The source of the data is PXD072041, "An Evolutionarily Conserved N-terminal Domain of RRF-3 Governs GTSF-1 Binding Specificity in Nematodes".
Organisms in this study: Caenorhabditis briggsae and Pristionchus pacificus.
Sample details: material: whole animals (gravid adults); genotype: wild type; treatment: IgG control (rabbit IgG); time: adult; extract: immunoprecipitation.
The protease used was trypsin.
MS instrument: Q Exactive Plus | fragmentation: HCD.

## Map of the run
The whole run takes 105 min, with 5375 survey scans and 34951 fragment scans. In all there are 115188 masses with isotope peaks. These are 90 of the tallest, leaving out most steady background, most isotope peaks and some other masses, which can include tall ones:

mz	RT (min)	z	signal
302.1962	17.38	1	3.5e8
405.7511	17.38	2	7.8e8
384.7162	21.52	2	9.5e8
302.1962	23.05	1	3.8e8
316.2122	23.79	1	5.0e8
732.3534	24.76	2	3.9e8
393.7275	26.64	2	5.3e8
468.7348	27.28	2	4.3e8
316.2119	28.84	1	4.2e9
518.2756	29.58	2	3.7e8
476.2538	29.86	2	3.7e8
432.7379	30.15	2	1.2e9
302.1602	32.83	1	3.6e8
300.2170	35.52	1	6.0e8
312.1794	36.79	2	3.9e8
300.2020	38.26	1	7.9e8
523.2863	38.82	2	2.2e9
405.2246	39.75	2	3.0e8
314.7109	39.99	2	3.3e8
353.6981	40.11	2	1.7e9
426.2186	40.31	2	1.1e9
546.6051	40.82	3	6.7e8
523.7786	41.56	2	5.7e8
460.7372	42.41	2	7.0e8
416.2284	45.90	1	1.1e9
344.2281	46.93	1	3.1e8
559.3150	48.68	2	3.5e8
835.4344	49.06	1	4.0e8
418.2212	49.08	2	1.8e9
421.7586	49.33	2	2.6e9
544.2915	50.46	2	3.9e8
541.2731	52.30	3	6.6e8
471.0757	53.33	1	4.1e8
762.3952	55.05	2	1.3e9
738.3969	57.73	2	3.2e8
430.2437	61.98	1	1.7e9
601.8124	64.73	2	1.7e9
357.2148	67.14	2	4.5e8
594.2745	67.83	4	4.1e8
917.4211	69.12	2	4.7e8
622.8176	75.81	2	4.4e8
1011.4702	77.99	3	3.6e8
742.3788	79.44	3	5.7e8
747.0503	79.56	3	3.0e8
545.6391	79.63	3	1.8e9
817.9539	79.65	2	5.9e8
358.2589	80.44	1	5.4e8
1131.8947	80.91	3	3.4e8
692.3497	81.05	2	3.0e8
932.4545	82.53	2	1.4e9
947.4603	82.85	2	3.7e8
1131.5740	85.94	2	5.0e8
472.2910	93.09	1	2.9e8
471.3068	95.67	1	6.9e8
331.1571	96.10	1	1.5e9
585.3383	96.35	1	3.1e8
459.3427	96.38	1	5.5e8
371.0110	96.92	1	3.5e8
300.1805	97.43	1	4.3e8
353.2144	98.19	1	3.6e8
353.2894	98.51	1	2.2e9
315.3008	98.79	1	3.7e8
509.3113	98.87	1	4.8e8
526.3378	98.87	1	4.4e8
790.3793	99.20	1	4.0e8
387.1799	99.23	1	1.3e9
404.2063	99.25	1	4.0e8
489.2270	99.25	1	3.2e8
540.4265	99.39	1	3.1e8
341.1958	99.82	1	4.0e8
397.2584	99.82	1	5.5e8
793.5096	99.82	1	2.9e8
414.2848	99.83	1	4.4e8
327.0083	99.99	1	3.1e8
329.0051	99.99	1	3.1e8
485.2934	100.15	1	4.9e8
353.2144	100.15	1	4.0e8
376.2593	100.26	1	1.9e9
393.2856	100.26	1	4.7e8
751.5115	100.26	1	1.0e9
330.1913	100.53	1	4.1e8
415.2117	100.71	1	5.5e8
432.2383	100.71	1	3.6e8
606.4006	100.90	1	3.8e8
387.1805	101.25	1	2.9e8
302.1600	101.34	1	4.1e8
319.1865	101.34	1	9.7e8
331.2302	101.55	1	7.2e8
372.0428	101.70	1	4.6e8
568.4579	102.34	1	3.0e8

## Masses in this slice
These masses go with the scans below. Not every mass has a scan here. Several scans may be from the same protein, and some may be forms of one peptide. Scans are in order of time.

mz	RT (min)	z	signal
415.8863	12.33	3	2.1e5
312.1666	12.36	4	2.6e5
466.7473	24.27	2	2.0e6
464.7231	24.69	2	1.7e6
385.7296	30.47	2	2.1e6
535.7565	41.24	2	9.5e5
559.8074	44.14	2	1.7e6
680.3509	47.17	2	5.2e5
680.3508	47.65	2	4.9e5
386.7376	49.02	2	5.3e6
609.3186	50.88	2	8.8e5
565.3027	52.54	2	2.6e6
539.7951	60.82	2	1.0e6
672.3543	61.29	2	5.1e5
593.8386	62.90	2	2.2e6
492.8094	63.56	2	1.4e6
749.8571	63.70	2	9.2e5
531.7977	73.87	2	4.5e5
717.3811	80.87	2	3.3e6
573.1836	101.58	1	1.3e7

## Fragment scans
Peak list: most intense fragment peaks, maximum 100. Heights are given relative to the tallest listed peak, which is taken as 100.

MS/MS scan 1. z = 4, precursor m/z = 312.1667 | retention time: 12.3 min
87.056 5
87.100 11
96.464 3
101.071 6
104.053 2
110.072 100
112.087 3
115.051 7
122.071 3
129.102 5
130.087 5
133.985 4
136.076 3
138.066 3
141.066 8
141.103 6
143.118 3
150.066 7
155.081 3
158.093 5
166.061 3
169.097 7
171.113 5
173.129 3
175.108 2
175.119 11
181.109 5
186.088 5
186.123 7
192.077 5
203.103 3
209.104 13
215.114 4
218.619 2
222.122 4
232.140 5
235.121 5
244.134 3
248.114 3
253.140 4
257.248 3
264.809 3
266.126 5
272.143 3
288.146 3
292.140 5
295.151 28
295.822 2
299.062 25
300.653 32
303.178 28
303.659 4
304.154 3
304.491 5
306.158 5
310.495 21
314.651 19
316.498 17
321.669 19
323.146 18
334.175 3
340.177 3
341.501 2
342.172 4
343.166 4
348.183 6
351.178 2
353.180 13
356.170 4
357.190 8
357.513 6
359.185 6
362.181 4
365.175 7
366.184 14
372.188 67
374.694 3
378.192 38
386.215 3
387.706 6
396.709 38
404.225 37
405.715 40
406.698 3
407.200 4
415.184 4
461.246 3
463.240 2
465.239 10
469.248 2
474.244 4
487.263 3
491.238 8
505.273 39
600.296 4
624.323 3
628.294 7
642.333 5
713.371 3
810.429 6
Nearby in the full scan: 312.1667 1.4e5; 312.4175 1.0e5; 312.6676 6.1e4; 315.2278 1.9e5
Best match: IGGAHPAHTTAGR 99%
Annotation: 87.056 = internal GG-CO; 110.072 = immonium H; 112.087 = immonium R-NH3; 115.051 = internal GG; 141.103 = internal PA-CO; 143.118 = a2; 158.093 = y1-NH3; 169.097 = internal PA; 171.113 = b2; 175.108 = internal TT-CO; 175.119 = y1; 181.109 = internal AH-CO; 186.088 = internal GGA; 203.103 = internal TT; 209.104 = internal AH; 215.114 = y2-NH3; 218.619 = b5++; 232.140 = y2; 235.121 = internal HP; 244.134 = y5-H2O++; 253.140 = y5++; 266.126 = internal GAH; 303.178 = y3; 306.158 = internal AHP; 316.498 = y9+++; 321.669 = y6++; 323.146 = internal GGAH; 340.177 = y10+++; 348.183 = y7-H2O++; 357.190 = y7++; 359.185 = y11+++; 378.192 = y12+++; 386.215 = y4-H2O; 396.709 = y8-H2O++; 404.225 = y4; 405.715 = y8++; 463.240 = b10-H2O++; 465.239 = y9-H2O++; 474.244 = y9++; 487.263 = y5-H2O; 505.273 = y5; 624.323 = y6-H2O; 642.333 = y6; 713.371 = y7; 810.429 = y8

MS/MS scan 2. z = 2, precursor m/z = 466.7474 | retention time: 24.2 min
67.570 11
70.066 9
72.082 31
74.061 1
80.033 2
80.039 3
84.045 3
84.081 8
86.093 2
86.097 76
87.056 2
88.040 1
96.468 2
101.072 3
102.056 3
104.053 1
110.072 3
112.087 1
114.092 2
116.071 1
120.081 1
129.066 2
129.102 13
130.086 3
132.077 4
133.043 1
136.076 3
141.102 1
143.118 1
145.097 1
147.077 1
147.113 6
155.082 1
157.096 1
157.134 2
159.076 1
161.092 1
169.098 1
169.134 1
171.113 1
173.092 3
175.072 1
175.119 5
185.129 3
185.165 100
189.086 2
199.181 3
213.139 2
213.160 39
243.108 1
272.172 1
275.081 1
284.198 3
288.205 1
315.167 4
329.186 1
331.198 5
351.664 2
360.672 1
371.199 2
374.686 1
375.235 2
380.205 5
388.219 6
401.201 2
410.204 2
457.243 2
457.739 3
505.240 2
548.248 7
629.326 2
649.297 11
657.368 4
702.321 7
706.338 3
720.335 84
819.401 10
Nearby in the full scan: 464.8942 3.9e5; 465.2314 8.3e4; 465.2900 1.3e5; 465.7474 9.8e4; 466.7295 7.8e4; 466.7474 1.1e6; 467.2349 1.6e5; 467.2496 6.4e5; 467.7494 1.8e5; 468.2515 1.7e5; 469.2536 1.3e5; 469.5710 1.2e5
Best match: LVATC(cam)GPSK 99%
Annotation: 70.066 = immonium P; 72.082 = immonium V; 74.061 = immonium T; 84.081 = immonium K-NH3; 86.097 = immonium L/I; 129.102 = y1-H2O; 130.086 = y1-NH3; 133.043 = immonium C(cam); 143.118 = internal VA-CO; 145.097 = internal AT-CO; 147.113 = y1; 155.082 = internal GP; 171.113 = internal VA; 173.092 = internal AT; 185.165 = a2; 213.160 = b2; 284.198 = b3; 331.198 = y3; 351.664 = y7-H2O++; 360.672 = y7++; 388.219 = y4; 401.201 = y8-H2O++; 410.204 = y8++; 457.739 = precursor-H2O++; 548.248 = y5; 649.297 = y6; 702.321 = y7-H2O; 720.335 = y7; 819.401 = y8

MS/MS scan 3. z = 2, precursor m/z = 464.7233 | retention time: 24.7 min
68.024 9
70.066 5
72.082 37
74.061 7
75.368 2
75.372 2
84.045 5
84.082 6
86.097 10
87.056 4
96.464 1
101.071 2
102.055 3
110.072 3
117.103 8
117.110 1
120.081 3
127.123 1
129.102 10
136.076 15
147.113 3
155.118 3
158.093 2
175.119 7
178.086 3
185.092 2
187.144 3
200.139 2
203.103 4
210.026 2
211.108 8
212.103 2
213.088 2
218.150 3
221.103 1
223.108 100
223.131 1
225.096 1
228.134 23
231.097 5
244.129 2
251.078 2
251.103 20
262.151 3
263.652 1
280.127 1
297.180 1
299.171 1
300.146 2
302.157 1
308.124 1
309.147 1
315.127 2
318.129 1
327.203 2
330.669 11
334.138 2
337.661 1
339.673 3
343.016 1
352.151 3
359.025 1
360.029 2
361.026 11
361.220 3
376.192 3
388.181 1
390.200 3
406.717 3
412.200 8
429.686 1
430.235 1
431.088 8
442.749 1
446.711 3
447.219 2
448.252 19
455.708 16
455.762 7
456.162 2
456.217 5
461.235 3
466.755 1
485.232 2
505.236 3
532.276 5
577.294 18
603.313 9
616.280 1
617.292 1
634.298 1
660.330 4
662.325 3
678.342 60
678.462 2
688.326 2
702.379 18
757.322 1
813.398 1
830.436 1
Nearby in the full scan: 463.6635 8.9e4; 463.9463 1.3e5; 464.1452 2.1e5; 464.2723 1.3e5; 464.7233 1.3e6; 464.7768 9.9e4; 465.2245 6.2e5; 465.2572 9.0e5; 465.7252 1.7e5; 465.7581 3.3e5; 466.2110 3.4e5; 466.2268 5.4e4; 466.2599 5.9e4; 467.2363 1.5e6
Best match: SYTESVSR 99%
Annotation: 72.082 = immonium V; 74.061 = immonium T; 84.045 = immonium E-H2O; 102.055 = immonium E; 136.076 = immonium Y; 158.093 = y1-NH3; 175.119 = y1; 203.103 = internal TE-CO; 213.088 = internal TE-H2O; 223.108 = a2; 231.097 = internal TE; 251.103 = b2; 262.151 = y2; 318.129 = internal TES; 330.669 = y6-H2O++; 334.138 = b3-H2O; 339.673 = y6++; 352.151 = b3; 361.220 = y3; 412.200 = y7-H2O++; 448.252 = y4; 577.294 = y5; 660.330 = y6-H2O; 678.342 = y6

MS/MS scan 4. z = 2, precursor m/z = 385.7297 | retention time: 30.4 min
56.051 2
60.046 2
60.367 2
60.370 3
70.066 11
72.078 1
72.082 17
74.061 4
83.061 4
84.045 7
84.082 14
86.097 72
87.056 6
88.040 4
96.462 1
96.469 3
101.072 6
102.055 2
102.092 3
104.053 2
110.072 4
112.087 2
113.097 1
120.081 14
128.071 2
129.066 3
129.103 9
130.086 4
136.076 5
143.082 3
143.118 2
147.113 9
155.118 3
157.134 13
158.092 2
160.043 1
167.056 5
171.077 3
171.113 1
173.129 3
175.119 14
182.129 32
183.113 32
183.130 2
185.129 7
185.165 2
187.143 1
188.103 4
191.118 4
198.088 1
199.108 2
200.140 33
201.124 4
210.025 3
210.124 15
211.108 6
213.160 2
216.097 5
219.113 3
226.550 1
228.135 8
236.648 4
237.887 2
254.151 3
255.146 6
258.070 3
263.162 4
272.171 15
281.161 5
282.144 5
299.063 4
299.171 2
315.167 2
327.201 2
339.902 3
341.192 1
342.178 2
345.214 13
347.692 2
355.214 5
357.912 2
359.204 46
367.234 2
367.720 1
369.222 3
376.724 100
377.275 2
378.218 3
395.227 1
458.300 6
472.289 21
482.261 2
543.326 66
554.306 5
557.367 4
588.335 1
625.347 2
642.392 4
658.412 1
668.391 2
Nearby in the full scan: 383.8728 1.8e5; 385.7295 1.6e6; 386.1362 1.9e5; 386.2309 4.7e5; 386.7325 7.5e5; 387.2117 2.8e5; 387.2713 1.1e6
Best match: QVALSPR 99%
Annotation: 60.046 = immonium S; 70.066 = immonium P; 72.082 = immonium V; 84.045 = immonium Q-NH3; 86.097 = immonium L/I; 101.072 = a1; 112.087 = immonium R-NH3; 143.118 = internal VA-CO; 157.134 = internal AL-CO; 158.092 = y1-NH3; 171.113 = internal VA; 173.129 = internal LS-CO; 175.119 = y1; 183.113 = internal LS-H2O; 185.129 = internal AL; 200.140 = a2; 201.124 = internal LS; 210.124 = b2-H2O; 211.108 = b2-NH3; 228.135 = b2; 236.648 = y4++; 255.146 = y2-NH3; 263.162 = y5-H2O++; 272.171 = y2; 281.161 = b3-H2O; 282.144 = b3-NH3; 299.171 = b3; 341.192 = y3-H2O; 342.178 = y3-NH3; 359.204 = y3; 376.724 = precursor-H2O++; 395.227 = b4-NH3; 472.289 = y4; 482.261 = b5-NH3; 543.326 = y5; 642.392 = y6

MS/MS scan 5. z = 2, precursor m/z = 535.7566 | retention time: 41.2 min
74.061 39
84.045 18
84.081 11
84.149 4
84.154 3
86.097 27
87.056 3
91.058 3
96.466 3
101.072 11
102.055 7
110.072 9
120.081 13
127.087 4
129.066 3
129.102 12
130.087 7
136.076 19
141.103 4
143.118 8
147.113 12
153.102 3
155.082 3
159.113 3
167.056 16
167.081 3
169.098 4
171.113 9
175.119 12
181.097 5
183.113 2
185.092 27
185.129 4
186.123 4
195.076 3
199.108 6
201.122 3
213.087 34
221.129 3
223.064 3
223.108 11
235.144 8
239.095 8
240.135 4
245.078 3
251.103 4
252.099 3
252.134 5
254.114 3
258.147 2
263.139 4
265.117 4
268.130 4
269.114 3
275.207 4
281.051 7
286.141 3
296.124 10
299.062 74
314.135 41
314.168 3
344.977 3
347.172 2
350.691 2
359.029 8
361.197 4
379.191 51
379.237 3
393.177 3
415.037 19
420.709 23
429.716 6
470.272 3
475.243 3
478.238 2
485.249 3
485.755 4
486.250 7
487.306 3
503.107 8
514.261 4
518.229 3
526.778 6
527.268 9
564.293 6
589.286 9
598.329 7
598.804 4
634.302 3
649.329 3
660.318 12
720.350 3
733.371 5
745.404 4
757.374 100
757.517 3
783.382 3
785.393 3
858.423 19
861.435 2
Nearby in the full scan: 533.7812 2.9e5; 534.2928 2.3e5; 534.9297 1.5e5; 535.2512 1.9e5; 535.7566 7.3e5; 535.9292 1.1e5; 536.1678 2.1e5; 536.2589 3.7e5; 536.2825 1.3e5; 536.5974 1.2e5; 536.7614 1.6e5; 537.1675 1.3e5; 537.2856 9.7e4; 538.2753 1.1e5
Best match: DPTPANNWR 99%
Annotation: 74.061 = immonium T; 87.056 = immonium N; 175.119 = y1; 185.092 = a2; 195.076 = b2-H2O; 213.087 = b2; 286.141 = a3; 296.124 = b3-H2O; 314.135 = b3; 361.197 = y2; 379.191 = y6++; 393.177 = b4-H2O; 420.709 = y7-H2O++; 429.716 = y7++; 475.243 = y3; 478.238 = y8++; 589.286 = y4; 660.318 = y5; 757.374 = y6; 858.423 = y7

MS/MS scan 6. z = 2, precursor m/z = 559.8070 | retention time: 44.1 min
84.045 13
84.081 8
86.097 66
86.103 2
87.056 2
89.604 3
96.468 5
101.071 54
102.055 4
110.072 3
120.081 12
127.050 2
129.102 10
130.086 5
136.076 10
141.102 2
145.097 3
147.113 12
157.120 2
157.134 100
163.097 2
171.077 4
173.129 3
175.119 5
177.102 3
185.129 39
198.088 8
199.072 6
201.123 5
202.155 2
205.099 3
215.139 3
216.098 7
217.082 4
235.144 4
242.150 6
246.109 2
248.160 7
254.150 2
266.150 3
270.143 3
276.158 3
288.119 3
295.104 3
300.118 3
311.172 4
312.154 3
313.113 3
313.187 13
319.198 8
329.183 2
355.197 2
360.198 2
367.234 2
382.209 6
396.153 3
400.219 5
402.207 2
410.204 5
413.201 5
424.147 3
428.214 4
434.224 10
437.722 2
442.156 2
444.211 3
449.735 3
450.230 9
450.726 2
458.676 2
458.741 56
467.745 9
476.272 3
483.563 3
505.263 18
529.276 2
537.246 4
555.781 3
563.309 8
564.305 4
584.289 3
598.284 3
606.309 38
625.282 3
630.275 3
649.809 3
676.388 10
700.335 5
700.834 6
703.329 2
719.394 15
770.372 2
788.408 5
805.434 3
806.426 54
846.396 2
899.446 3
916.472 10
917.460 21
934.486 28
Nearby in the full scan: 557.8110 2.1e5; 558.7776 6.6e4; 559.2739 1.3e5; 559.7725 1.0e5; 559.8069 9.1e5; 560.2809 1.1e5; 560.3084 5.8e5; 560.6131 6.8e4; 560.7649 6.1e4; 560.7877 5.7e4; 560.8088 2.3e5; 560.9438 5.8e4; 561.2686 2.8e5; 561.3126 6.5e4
Best match: AIQSLTADATK 99%
Annotation: 84.045 = immonium Q-NH3; 84.081 = immonium K-NH3; 86.097 = immonium L/I; 101.071 = immonium Q; 129.102 = y1-H2O; 130.086 = y1-NH3; 147.113 = y1; 157.134 = a2; 173.129 = internal SL-CO; 185.129 = b2; 198.088 = internal QS-H2O; 201.123 = internal SL; 215.139 = internal LT; 216.098 = internal QS; 242.150 = internal IQ; 248.160 = y2; 288.119 = internal TAD; 311.172 = internal IQS-H2O; 313.187 = b3; 319.198 = y3; 329.183 = internal IQS; 360.198 = y7++; 382.209 = b4-H2O; 400.219 = b4; 434.224 = y4; 458.741 = y9-H2O++; 467.745 = y9++; 505.263 = y5; 606.309 = y6; 719.394 = y7; 788.408 = y8-H2O; 806.426 = y8; 916.472 = y9-H2O; 917.460 = y9-NH3; 934.486 = y9

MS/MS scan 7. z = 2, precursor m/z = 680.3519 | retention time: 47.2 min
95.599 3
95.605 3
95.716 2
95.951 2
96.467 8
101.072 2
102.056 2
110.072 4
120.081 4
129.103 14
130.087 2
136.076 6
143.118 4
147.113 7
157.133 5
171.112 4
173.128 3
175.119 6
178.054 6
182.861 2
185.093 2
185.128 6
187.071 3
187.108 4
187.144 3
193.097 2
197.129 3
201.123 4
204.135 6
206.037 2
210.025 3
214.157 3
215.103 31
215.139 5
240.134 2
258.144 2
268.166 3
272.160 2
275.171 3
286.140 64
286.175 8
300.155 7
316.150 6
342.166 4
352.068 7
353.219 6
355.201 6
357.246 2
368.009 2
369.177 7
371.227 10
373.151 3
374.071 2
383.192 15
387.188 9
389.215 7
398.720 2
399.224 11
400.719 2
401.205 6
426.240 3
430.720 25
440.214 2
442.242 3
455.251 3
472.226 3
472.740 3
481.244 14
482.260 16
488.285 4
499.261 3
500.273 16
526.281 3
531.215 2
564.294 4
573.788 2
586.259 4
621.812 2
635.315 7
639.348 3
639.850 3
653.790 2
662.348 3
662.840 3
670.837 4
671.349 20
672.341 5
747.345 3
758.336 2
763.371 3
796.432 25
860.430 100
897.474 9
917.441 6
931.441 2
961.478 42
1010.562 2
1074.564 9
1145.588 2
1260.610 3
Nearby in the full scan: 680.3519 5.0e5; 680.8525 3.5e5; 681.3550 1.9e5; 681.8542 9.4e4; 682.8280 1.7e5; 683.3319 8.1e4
Best match: VDALTPQM(ox)VNAGK 99%
Annotation: 101.072 = immonium Q; 129.103 = y1-H2O; 130.087 = y1-NH3; 147.113 = y1; 157.133 = internal AL-CO; 185.128 = internal AL; 187.071 = internal DA; 187.108 = a2; 187.144 = internal LT-CO; 197.129 = internal LT-H2O; 204.135 = y2; 215.103 = b2; 215.139 = internal LT; 258.144 = a3; 268.166 = internal ALT-H2O; 275.171 = y3; 286.140 = b3; 286.175 = internal ALT; 300.155 = internal DAL; 371.227 = a4; 389.215 = y4; 398.720 = y8-CH4SO++; 399.224 = b4; 401.205 = internal DALT; 430.720 = y8++; 472.226 = internal PQM(ox)V; 481.244 = y9++; 482.260 = b5-H2O; 488.285 = y5; 500.273 = b5; 564.294 = y11-H2O++; 621.812 = y12-H2O++; 635.315 = y6; 671.349 = precursor-H2O++; 763.371 = y7; 796.432 = y8-CH4SO; 860.430 = y8; 897.474 = y9-CH4SO; 961.478 = y9; 1010.562 = y10-CH4SO; 1074.564 = y10; 1145.588 = y11

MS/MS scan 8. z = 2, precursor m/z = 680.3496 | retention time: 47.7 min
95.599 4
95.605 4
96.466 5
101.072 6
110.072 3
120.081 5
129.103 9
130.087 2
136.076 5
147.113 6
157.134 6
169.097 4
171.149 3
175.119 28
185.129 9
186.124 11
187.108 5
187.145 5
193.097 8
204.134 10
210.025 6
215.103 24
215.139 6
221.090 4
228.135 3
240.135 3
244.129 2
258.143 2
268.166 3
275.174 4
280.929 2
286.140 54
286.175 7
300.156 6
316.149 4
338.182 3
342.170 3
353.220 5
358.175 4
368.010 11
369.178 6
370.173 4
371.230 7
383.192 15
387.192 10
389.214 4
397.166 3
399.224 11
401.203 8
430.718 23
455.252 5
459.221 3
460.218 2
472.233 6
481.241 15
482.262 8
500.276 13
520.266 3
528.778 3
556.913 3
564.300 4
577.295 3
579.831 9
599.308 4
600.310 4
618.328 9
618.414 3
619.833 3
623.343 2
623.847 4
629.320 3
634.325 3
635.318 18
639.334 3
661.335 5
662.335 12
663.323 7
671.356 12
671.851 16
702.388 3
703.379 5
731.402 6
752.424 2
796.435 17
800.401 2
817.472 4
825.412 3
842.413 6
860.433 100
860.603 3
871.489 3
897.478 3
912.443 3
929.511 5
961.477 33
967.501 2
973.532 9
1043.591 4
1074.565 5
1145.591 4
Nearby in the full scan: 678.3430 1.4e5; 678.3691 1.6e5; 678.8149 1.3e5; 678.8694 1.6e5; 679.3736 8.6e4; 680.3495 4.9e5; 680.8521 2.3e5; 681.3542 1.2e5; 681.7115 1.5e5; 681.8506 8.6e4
The same precursor as scan 7. The peaks in common include scan 7's y4, y6, y8, y8++, y9, y9++, y10 and y11.
Best match: VDALTPQM(ox)VNAGK 99%
Annotation: 101.072 = immonium Q; 129.103 = y1-H2O; 130.087 = y1-NH3; 147.113 = y1; 157.134 = internal AL-CO; 185.129 = internal AL; 186.124 = y2-H2O; 187.108 = a2; 187.145 = internal LT-CO; 204.134 = y2; 215.103 = b2; 215.139 = internal LT; 258.143 = a3; 268.166 = internal ALT-H2O; 275.174 = y3; 286.140 = b3; 286.175 = internal ALT; 300.156 = internal DAL; 371.230 = a4; 389.214 = y4; 399.224 = b4; 401.203 = internal DALT; 430.718 = y8++; 472.233 = y9-H2O++; 481.241 = y9++; 482.262 = b5-H2O; 500.276 = b5; 528.778 = y10-H2O++; 564.300 = y11-H2O++; 635.318 = y6; 796.435 = y8-CH4SO; 860.433 = y8; 897.478 = y9-CH4SO; 961.477 = y9; 1074.565 = y10; 1145.591 = y11

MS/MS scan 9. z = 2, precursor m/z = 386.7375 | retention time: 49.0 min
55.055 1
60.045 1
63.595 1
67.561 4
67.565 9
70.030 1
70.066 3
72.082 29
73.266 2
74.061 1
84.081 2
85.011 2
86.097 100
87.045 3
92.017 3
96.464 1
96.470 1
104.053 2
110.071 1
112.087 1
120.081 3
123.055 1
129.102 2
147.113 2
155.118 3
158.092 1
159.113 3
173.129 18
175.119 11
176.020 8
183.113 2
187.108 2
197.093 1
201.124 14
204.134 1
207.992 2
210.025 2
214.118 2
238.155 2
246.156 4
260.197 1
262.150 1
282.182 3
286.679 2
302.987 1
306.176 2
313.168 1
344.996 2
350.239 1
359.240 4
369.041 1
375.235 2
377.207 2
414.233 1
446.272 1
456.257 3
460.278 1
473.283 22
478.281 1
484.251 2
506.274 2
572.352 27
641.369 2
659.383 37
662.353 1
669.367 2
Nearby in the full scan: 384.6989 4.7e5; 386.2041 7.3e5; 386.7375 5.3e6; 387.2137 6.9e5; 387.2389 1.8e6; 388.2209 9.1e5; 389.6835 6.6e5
Best match: LSVNLAR 99%
Annotation: 60.045 = immonium S; 72.082 = immonium V; 86.097 = immonium L/I; 112.087 = immonium R-NH3; 158.092 = y1-NH3; 159.113 = internal SV-CO; 173.129 = a2; 175.119 = y1; 183.113 = b2-H2O; 187.108 = internal SV; 201.124 = b2; 214.118 = internal VN; 246.156 = y2; 282.182 = b3-H2O; 286.679 = y5++; 359.240 = y3; 414.233 = b4; 456.257 = y4-NH3; 473.283 = y4; 572.352 = y5; 641.369 = y6-H2O; 659.383 = y6

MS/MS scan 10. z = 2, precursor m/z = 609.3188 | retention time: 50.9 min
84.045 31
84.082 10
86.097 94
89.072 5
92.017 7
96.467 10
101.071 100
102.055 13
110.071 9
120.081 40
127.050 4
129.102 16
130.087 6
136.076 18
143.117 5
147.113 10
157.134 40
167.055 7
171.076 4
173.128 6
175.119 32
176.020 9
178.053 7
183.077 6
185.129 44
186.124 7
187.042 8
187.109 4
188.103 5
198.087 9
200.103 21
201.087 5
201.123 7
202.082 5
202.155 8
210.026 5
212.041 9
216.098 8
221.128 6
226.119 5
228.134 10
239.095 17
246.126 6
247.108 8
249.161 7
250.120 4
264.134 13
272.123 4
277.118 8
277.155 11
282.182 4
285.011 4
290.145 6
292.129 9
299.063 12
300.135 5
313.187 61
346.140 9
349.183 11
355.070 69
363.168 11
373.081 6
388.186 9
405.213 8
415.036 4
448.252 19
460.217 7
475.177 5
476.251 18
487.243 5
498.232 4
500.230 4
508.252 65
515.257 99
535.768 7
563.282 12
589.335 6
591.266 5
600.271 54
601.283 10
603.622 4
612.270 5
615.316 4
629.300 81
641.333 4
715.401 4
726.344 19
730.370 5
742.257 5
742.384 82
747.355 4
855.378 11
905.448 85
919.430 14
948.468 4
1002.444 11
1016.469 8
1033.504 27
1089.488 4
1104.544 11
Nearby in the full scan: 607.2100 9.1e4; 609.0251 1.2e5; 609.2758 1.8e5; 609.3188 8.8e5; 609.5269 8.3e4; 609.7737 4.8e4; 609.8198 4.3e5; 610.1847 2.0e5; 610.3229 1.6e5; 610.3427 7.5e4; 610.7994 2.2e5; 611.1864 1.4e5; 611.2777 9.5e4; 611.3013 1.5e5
Best match: LAQYLNPQDR 99%
Annotation: 84.045 = immonium Q-NH3; 86.097 = immonium L/I; 101.071 = immonium Q; 136.076 = immonium Y; 157.134 = a2; 175.119 = y1; 185.129 = b2; 200.103 = internal AQ; 226.119 = internal PQ; 228.134 = internal LN; 249.161 = internal YL-CO; 264.134 = internal QY-CO; 277.155 = internal YL; 290.145 = y2; 292.129 = internal QY; 313.187 = b3; 363.168 = internal AQY; 405.213 = internal QYL; 476.251 = b4; 498.232 = y4-NH3; 508.252 = y8-H2O++; 515.257 = y4; 589.335 = b5; 612.270 = y5-NH3; 629.300 = y5; 742.384 = y6; 905.448 = y7; 1033.504 = y8; 1104.544 = y9

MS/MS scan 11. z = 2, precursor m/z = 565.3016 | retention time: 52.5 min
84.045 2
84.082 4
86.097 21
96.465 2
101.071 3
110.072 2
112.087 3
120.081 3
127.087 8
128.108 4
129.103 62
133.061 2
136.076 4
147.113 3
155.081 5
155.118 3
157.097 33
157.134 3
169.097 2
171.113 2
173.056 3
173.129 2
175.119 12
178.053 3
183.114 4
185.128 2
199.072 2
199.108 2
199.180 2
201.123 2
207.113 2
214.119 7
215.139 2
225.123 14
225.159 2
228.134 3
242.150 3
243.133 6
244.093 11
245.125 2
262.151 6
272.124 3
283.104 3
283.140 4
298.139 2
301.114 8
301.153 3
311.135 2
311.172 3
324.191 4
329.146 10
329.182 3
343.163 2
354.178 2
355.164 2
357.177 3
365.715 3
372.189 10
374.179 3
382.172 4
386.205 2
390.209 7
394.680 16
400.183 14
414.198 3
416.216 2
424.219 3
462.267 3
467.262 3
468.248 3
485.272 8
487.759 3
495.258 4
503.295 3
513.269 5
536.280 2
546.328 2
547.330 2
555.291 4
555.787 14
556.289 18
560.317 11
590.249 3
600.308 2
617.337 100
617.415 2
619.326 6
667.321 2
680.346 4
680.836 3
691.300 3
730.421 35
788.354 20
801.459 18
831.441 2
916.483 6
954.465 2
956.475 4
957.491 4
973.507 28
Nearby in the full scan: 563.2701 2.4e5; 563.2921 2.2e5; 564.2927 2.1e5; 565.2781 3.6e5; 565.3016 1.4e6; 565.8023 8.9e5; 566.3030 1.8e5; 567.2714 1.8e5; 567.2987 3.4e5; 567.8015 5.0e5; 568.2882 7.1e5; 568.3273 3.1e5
Best match: GVGDAIGGIQSR 99%
Annotation: 84.045 = immonium Q-NH3; 86.097 = immonium L/I; 101.071 = immonium Q; 112.087 = immonium R-NH3; 129.103 = a2; 157.097 = b2; 157.134 = internal AI-CO; 171.113 = internal IG; 173.056 = internal GD; 175.119 = y1; 185.128 = internal AI; 214.119 = b3; 228.134 = internal IGG; 242.150 = internal IQ; 244.093 = internal GDA; 245.125 = y2-NH3; 262.151 = y2; 272.124 = internal VGD; 301.153 = a4; 311.135 = b4-H2O; 311.172 = internal IQS-H2O; 329.146 = b4; 329.182 = internal IQS; 343.163 = internal VGDA; 357.177 = internal GDAI; 365.715 = y7++; 372.189 = a5; 382.172 = b5-H2O; 386.205 = internal GIQS; 390.209 = y3; 400.183 = b5; 485.272 = a6; 495.258 = b6-H2O; 503.295 = y4; 513.269 = b6; 560.317 = y5; 600.308 = y6-NH3; 617.337 = y6; 730.421 = y7; 801.459 = y8; 916.483 = y9; 956.475 = y10-NH3; 973.507 = y10

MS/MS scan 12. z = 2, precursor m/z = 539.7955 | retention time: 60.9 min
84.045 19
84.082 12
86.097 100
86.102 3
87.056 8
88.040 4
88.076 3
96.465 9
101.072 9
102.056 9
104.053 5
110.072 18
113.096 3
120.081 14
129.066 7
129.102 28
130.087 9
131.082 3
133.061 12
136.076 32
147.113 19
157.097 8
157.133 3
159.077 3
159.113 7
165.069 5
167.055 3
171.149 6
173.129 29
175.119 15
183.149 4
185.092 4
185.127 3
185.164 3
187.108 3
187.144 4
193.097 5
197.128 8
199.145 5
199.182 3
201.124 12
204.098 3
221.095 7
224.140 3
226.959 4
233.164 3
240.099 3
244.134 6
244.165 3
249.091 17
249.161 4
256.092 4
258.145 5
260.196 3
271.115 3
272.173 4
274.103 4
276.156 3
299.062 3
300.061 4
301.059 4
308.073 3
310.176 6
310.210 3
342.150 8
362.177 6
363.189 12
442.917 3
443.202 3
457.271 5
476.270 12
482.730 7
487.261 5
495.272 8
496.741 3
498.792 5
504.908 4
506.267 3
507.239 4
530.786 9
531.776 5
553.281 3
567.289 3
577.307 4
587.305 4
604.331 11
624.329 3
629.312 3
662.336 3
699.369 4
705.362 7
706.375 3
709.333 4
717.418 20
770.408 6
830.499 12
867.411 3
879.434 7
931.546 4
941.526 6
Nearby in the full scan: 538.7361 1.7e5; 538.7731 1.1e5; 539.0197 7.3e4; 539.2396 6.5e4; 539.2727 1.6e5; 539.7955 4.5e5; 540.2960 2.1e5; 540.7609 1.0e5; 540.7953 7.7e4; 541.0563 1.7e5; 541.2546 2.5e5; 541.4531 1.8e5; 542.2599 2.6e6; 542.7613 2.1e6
Best match: M(ox)TLLQISEK 99%
Annotation: 84.045 = immonium E-H2O; 84.082 = immonium K-NH3; 86.097 = immonium L/I; 101.072 = immonium Q; 102.056 = immonium E; 104.053 = immonium M; 129.102 = y1-H2O; 130.087 = y1-NH3; 147.113 = y1; 185.092 = b2-CH4SO; 221.095 = a2; 249.091 = b2; 258.145 = y2-H2O; 276.156 = y2; 362.177 = b3; 363.189 = y3; 457.271 = y8-H2O++; 476.270 = y4; 530.786 = precursor-H2O++; 587.305 = y5-NH3; 604.331 = y5; 699.369 = b6-NH3; 717.418 = y6; 830.499 = y7; 931.546 = y8

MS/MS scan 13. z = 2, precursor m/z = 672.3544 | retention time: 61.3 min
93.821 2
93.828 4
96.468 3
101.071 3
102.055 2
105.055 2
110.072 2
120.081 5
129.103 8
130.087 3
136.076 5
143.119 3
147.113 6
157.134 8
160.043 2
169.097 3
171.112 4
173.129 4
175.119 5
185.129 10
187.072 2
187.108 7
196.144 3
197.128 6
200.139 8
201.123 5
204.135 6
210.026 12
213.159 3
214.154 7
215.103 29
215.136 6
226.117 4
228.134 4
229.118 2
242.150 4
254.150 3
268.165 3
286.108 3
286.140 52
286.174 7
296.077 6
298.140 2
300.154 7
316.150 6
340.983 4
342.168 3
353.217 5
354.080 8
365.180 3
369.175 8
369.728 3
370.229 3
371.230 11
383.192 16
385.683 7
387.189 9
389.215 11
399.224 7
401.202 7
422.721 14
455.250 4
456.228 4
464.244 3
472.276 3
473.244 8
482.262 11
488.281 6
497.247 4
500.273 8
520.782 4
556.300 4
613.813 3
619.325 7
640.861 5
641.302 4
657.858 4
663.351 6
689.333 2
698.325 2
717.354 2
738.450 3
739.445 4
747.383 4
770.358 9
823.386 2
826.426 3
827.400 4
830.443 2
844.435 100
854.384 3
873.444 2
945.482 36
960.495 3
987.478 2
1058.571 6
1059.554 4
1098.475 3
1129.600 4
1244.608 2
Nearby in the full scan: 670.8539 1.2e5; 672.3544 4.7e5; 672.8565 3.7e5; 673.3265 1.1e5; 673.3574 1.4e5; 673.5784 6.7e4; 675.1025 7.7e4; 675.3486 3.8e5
Compared with scan 8, this peptide measures about 15.99 Da lighter. Recurring here: scan 8's b2, b3, b4, b5, y1, y2 and y4. Moved by the same mass, divided by the ion's charge: that scan's y6 to 619.325, y8 to 844.435, y8++ to 422.721, y9 to 945.482, y9++ to 473.244.
Best match: VDALTPQMVNAGK 99%
Annotation: 101.071 = immonium Q; 129.103 = y1-H2O; 130.087 = y1-NH3; 147.113 = y1; 157.134 = internal AL-CO; 185.129 = internal AL; 187.072 = internal DA; 187.108 = a2; 204.135 = y2; 215.103 = b2; 226.117 = internal PQ; 268.165 = internal ALT-H2O; 286.140 = b3; 286.174 = internal ALT; 300.154 = internal DAL; 371.230 = a4; 389.215 = y4; 399.224 = b4; 401.202 = internal DALT; 422.721 = y8++; 456.228 = internal PQMV; 464.244 = y9-H2O++; 472.276 = a5; 473.244 = y9++; 482.262 = b5-H2O; 488.281 = y5; 500.273 = b5; 520.782 = y10-H2O++; 556.300 = y11-H2O++; 613.813 = y12-H2O++; 619.325 = y6; 663.351 = precursor-H2O++; 747.383 = y7; 827.400 = y8-NH3; 844.435 = y8; 945.482 = y9; 1058.571 = y10; 1129.600 = y11

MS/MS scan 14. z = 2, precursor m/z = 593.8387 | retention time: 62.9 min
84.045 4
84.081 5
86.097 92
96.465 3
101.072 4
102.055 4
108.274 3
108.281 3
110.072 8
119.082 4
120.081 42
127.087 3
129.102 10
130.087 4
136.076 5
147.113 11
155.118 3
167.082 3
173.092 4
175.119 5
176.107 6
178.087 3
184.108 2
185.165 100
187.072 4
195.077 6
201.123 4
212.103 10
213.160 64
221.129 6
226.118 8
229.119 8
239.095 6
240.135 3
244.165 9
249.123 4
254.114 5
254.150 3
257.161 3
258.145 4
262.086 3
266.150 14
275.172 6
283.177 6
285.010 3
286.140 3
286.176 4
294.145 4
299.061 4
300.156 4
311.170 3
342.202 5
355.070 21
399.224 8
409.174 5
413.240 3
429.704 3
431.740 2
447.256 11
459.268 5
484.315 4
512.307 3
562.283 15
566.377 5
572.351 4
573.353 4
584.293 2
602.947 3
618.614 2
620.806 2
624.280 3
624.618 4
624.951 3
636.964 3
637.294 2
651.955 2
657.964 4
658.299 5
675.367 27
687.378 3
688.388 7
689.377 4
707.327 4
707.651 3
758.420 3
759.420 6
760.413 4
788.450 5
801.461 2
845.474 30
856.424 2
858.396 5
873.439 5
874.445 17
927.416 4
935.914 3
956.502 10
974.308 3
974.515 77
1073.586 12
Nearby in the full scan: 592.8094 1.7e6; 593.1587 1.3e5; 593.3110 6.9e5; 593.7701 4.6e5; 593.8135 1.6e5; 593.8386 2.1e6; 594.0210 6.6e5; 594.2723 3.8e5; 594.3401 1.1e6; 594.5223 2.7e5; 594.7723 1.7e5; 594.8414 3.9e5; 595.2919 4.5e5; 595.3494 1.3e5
Best match: IVEGILDTAQK 99%
Annotation: 84.045 = immonium E-H2O; 84.081 = immonium K-NH3; 86.097 = immonium L/I; 101.072 = immonium Q; 102.055 = immonium E; 129.102 = y1-H2O; 130.087 = y1-NH3; 147.113 = y1; 173.092 = internal TA; 185.165 = a2; 187.072 = internal EG; 201.123 = internal VE-CO; 213.160 = b2; 229.119 = internal VE; 257.161 = y2-H2O; 258.145 = y2-NH3; 275.172 = y2; 286.140 = internal VEG; 300.156 = internal EGI; 342.202 = b3; 399.224 = b4; 413.240 = internal EGIL; 447.256 = y4; 484.315 = a5; 512.307 = b5; 562.283 = y5; 675.367 = y6; 788.450 = y7; 845.474 = y8; 956.502 = y9-H2O; 974.515 = y9; 1073.586 = y10

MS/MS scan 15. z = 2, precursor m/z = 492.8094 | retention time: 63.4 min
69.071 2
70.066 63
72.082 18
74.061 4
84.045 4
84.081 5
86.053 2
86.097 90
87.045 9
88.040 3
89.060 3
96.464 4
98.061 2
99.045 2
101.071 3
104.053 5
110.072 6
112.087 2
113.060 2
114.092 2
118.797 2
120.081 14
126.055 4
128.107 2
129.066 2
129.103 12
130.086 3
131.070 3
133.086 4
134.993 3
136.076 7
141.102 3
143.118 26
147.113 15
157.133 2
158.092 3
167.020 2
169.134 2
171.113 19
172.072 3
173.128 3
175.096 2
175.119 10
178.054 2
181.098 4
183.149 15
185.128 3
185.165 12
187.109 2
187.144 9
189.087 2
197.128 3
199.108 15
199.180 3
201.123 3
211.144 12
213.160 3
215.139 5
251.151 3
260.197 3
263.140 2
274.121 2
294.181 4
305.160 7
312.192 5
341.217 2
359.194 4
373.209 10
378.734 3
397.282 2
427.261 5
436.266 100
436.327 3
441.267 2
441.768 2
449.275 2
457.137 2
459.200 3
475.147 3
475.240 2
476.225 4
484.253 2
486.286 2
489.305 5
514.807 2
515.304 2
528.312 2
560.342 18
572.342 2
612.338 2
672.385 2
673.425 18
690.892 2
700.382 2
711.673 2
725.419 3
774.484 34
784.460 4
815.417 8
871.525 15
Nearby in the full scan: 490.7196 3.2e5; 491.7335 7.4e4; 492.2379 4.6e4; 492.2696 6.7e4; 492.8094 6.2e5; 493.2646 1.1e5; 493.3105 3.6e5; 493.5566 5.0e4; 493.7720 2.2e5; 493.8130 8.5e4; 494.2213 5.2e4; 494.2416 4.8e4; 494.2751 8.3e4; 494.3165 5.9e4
Best match: IPTIATQLK 99%
Annotation: 70.066 = immonium P; 74.061 = immonium T; 84.045 = immonium Q-NH3; 84.081 = immonium K-NH3; 86.097 = immonium L/I; 101.071 = immonium Q; 129.103 = y1-H2O; 130.086 = y1-NH3; 147.113 = y1; 157.133 = internal IA-CO; 171.113 = internal PT-CO; 181.098 = internal PT-H2O; 183.149 = a2; 185.128 = internal IA; 187.144 = internal TI-CO; 197.128 = internal TI-H2O; 199.108 = internal PT; 211.144 = b2; 215.139 = internal TI; 260.197 = y2; 294.181 = b3-H2O; 312.192 = b3; 378.734 = y7-H2O++; 427.261 = y8-H2O++; 436.266 = y8++; 489.305 = y4; 560.342 = y5; 612.338 = internal PTIATQ; 673.425 = y6; 725.419 = b7; 871.525 = y8

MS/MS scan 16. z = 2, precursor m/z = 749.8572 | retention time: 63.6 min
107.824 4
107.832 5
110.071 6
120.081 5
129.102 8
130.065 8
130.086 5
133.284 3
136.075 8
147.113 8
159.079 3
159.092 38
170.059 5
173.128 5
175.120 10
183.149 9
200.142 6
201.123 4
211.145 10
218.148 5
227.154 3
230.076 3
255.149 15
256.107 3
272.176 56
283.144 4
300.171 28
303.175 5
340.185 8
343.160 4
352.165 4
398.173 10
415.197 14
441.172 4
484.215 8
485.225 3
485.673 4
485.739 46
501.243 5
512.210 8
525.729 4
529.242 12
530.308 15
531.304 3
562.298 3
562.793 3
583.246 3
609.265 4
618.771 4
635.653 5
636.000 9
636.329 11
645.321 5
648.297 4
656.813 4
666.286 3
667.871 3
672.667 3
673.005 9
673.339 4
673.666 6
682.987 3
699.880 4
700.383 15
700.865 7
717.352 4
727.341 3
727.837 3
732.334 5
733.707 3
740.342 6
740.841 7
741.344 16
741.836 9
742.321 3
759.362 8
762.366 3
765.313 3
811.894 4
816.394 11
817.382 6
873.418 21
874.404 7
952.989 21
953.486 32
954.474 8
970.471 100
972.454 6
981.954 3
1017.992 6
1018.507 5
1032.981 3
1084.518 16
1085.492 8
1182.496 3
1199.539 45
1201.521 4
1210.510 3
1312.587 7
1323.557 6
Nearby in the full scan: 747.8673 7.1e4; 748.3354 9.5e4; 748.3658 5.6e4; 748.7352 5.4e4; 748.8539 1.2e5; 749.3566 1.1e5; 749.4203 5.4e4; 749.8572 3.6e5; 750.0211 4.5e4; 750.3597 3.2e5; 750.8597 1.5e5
Best match: WLDNPGGNDGGLGAR 99%
Annotation: 159.092 = immonium W; 175.120 = y1; 230.076 = internal DN; 272.176 = a2; 300.171 = b2; 303.175 = y3; 343.160 = internal LDN; 415.197 = b3; 441.172 = internal PGGND; 485.739 = y11++; 501.243 = a4; 512.210 = b4-NH3; 529.242 = b4; 530.308 = y6; 609.265 = b5-NH3; 645.321 = y7; 648.297 = y14-NH3++; 656.813 = y14++; 666.286 = b6-NH3; 740.342 = b7; 740.841 = precursor-H2O++; 741.344 = precursor-NH3++; 759.362 = y8; 816.394 = y9; 873.418 = y10; 970.471 = y11; 1084.518 = y12; 1182.496 = y13-NH3; 1199.539 = y13

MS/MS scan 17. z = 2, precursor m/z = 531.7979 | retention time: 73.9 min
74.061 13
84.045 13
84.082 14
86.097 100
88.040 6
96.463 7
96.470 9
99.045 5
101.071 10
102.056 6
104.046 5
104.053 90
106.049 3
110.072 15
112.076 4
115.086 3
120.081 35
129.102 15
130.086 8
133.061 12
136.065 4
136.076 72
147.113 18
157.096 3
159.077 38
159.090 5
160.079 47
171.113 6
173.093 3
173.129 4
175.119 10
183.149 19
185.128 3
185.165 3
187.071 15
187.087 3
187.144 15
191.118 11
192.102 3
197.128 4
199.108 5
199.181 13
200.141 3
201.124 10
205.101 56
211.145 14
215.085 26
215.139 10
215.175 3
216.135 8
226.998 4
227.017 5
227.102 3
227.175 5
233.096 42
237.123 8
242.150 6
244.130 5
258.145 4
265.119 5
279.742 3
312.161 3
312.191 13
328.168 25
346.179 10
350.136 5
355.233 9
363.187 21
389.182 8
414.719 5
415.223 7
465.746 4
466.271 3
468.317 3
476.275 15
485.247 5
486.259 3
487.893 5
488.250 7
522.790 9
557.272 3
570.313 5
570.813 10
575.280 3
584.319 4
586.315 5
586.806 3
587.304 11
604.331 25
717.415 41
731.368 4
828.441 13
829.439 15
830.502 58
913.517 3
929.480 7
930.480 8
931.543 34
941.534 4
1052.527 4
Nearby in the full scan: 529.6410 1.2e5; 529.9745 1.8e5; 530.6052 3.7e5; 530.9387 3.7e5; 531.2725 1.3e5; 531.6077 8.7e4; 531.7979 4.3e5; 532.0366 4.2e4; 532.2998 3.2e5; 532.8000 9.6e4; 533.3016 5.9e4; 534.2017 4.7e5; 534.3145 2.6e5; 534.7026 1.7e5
Relative to scan 12, the neutral mass is about 16.00 Da lighter. Shared peaks include that scan's y1, y3, y4, y5, y6, y7 and y8. Shifted by that mass: scan 12's b2 to 233.096, b3 to 346.179.
Best match: MTLLQISEK 99%
Annotation: 74.061 = immonium T; 84.045 = immonium E-H2O; 84.082 = immonium K-NH3; 86.097 = immonium L/I; 101.071 = immonium Q; 102.056 = immonium E; 104.053 = immonium M; 129.102 = y1-H2O; 130.086 = y1-NH3; 147.113 = y1; 173.129 = internal IS-CO; 187.144 = internal TL-CO; 197.128 = internal TL-H2O; 199.181 = internal LL-CO; 201.124 = internal IS; 205.101 = a2; 215.085 = b2-H2O; 215.139 = internal TL; 227.175 = internal LL; 233.096 = b2; 242.150 = internal LQ; 258.145 = y2-H2O; 328.168 = b3-H2O; 346.179 = b3; 355.233 = internal LLQ; 363.187 = y3; 466.271 = y8++; 468.317 = internal LLQI; 476.275 = y4; 522.790 = precursor-H2O++; 586.315 = y5-H2O; 587.304 = y5-NH3; 604.331 = y5; 717.415 = y6; 830.502 = y7; 931.543 = y8

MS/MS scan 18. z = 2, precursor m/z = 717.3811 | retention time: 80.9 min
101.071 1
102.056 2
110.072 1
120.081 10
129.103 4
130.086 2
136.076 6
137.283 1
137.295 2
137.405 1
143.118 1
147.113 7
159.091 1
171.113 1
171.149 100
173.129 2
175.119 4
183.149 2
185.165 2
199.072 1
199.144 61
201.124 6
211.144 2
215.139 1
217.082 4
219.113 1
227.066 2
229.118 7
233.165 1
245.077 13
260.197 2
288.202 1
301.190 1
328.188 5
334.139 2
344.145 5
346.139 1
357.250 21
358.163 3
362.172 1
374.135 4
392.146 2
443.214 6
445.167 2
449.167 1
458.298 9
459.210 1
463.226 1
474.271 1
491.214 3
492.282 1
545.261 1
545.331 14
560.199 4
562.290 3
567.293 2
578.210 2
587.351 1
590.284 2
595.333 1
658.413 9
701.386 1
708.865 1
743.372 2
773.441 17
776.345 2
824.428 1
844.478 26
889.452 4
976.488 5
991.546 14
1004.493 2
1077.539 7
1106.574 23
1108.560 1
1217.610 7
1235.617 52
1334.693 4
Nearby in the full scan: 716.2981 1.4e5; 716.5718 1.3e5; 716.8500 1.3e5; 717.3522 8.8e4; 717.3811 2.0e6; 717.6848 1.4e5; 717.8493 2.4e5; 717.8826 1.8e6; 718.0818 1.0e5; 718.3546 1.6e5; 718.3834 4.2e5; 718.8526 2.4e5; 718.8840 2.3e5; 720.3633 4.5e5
Best match: VVEDFADISTPLK 99%
Annotation: 102.056 = immonium E; 120.081 = immonium F; 129.103 = y1-H2O; 130.086 = y1-NH3; 147.113 = y1; 171.149 = a2; 173.129 = internal IS-CO; 183.149 = internal PL-CO; 199.144 = b2; 201.124 = internal IS; 211.144 = internal PL; 217.082 = internal ED-CO; 219.113 = internal FA; 227.066 = internal ED-H2O; 229.118 = internal VE; 245.077 = internal ED; 260.197 = y2; 328.188 = b3; 334.139 = internal DFA; 344.145 = internal VED; 357.250 = y3; 374.135 = internal EDF-H2O; 392.146 = internal EDF; 443.214 = b4; 449.167 = internal DFAD; 458.298 = y4; 491.214 = internal VEDF; 545.331 = y5; 562.290 = a5; 590.284 = b5; 658.413 = y6; 708.865 = precursor-NH3++; 773.441 = y7; 776.345 = b7; 844.478 = y8; 991.546 = y9; 1106.574 = y10; 1217.610 = y11-H2O; 1235.617 = y11; 1334.693 = y12

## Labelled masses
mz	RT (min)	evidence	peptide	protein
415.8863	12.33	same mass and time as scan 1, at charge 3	IGGAHPAHTTAGR	Vinculin (A0A2A6BYP4)
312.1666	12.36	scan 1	IGGAHPAHTTAGR	Vinculin (A0A2A6BYP4)
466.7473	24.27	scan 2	LVATC(cam)GPSK	Vinculin (A0A2A6BYP4)
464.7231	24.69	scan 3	SYTESVSR	Vinculin (A0A2A6BYP4)
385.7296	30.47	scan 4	QVALSPR	Vinculin (A0A2A6BYP4)
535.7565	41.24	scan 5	DPTPANNWR	Vinculin (A0A2A6BYP4)
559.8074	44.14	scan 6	AIQSLTADATK	Vinculin (A0A2A6BYP4)
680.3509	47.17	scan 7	VDALTPQM(ox)VNAGK	Vinculin (A0A2A6BYP4)
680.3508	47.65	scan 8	VDALTPQM(ox)VNAGK	Vinculin (A0A2A6BYP4)
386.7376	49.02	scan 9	LSVNLAR	Vinculin (A0A2A6BYP4)
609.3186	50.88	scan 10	LAQYLNPQDR	Vinculin (A0A2A6BYP4)
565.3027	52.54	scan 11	GVGDAIGGIQSR	Vinculin (A0A2A6BYP4)
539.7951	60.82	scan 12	M(ox)TLLQISEK	Vinculin (A0A2A6BYP4)
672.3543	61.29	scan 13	VDALTPQMVNAGK	Vinculin (A0A2A6BYP4)
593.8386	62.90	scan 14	IVEGILDTAQK	Vinculin (A0A2A6BYP4)
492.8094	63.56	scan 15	IPTIATQLK	Vinculin (A0A2A6BYP4)
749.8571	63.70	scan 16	WLDNPGGNDGGLGAR	Vinculin (A0A2A6BYP4)
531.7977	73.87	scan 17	MTLLQISEK	Vinculin (A0A2A6BYP4)
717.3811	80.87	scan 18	VVEDFADISTPLK	Vinculin (A0A2A6BYP4)
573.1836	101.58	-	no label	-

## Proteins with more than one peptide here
- Scans 1, 2, 3, 4, 5, 6, 7, 8, 9, 10, 11, 12, 13, 14, 15, 16, 17 and 18: 15 peptides of Vinculin (WBGene00276993, A0A2A6BYP4, Pristionchus pacificus). These scans cover residues 442-454, 461-496, 553-565, 604-612, 616-639, 742-757, 769-780, 795-802, 951-957 and 966-983 of its 1063 residues.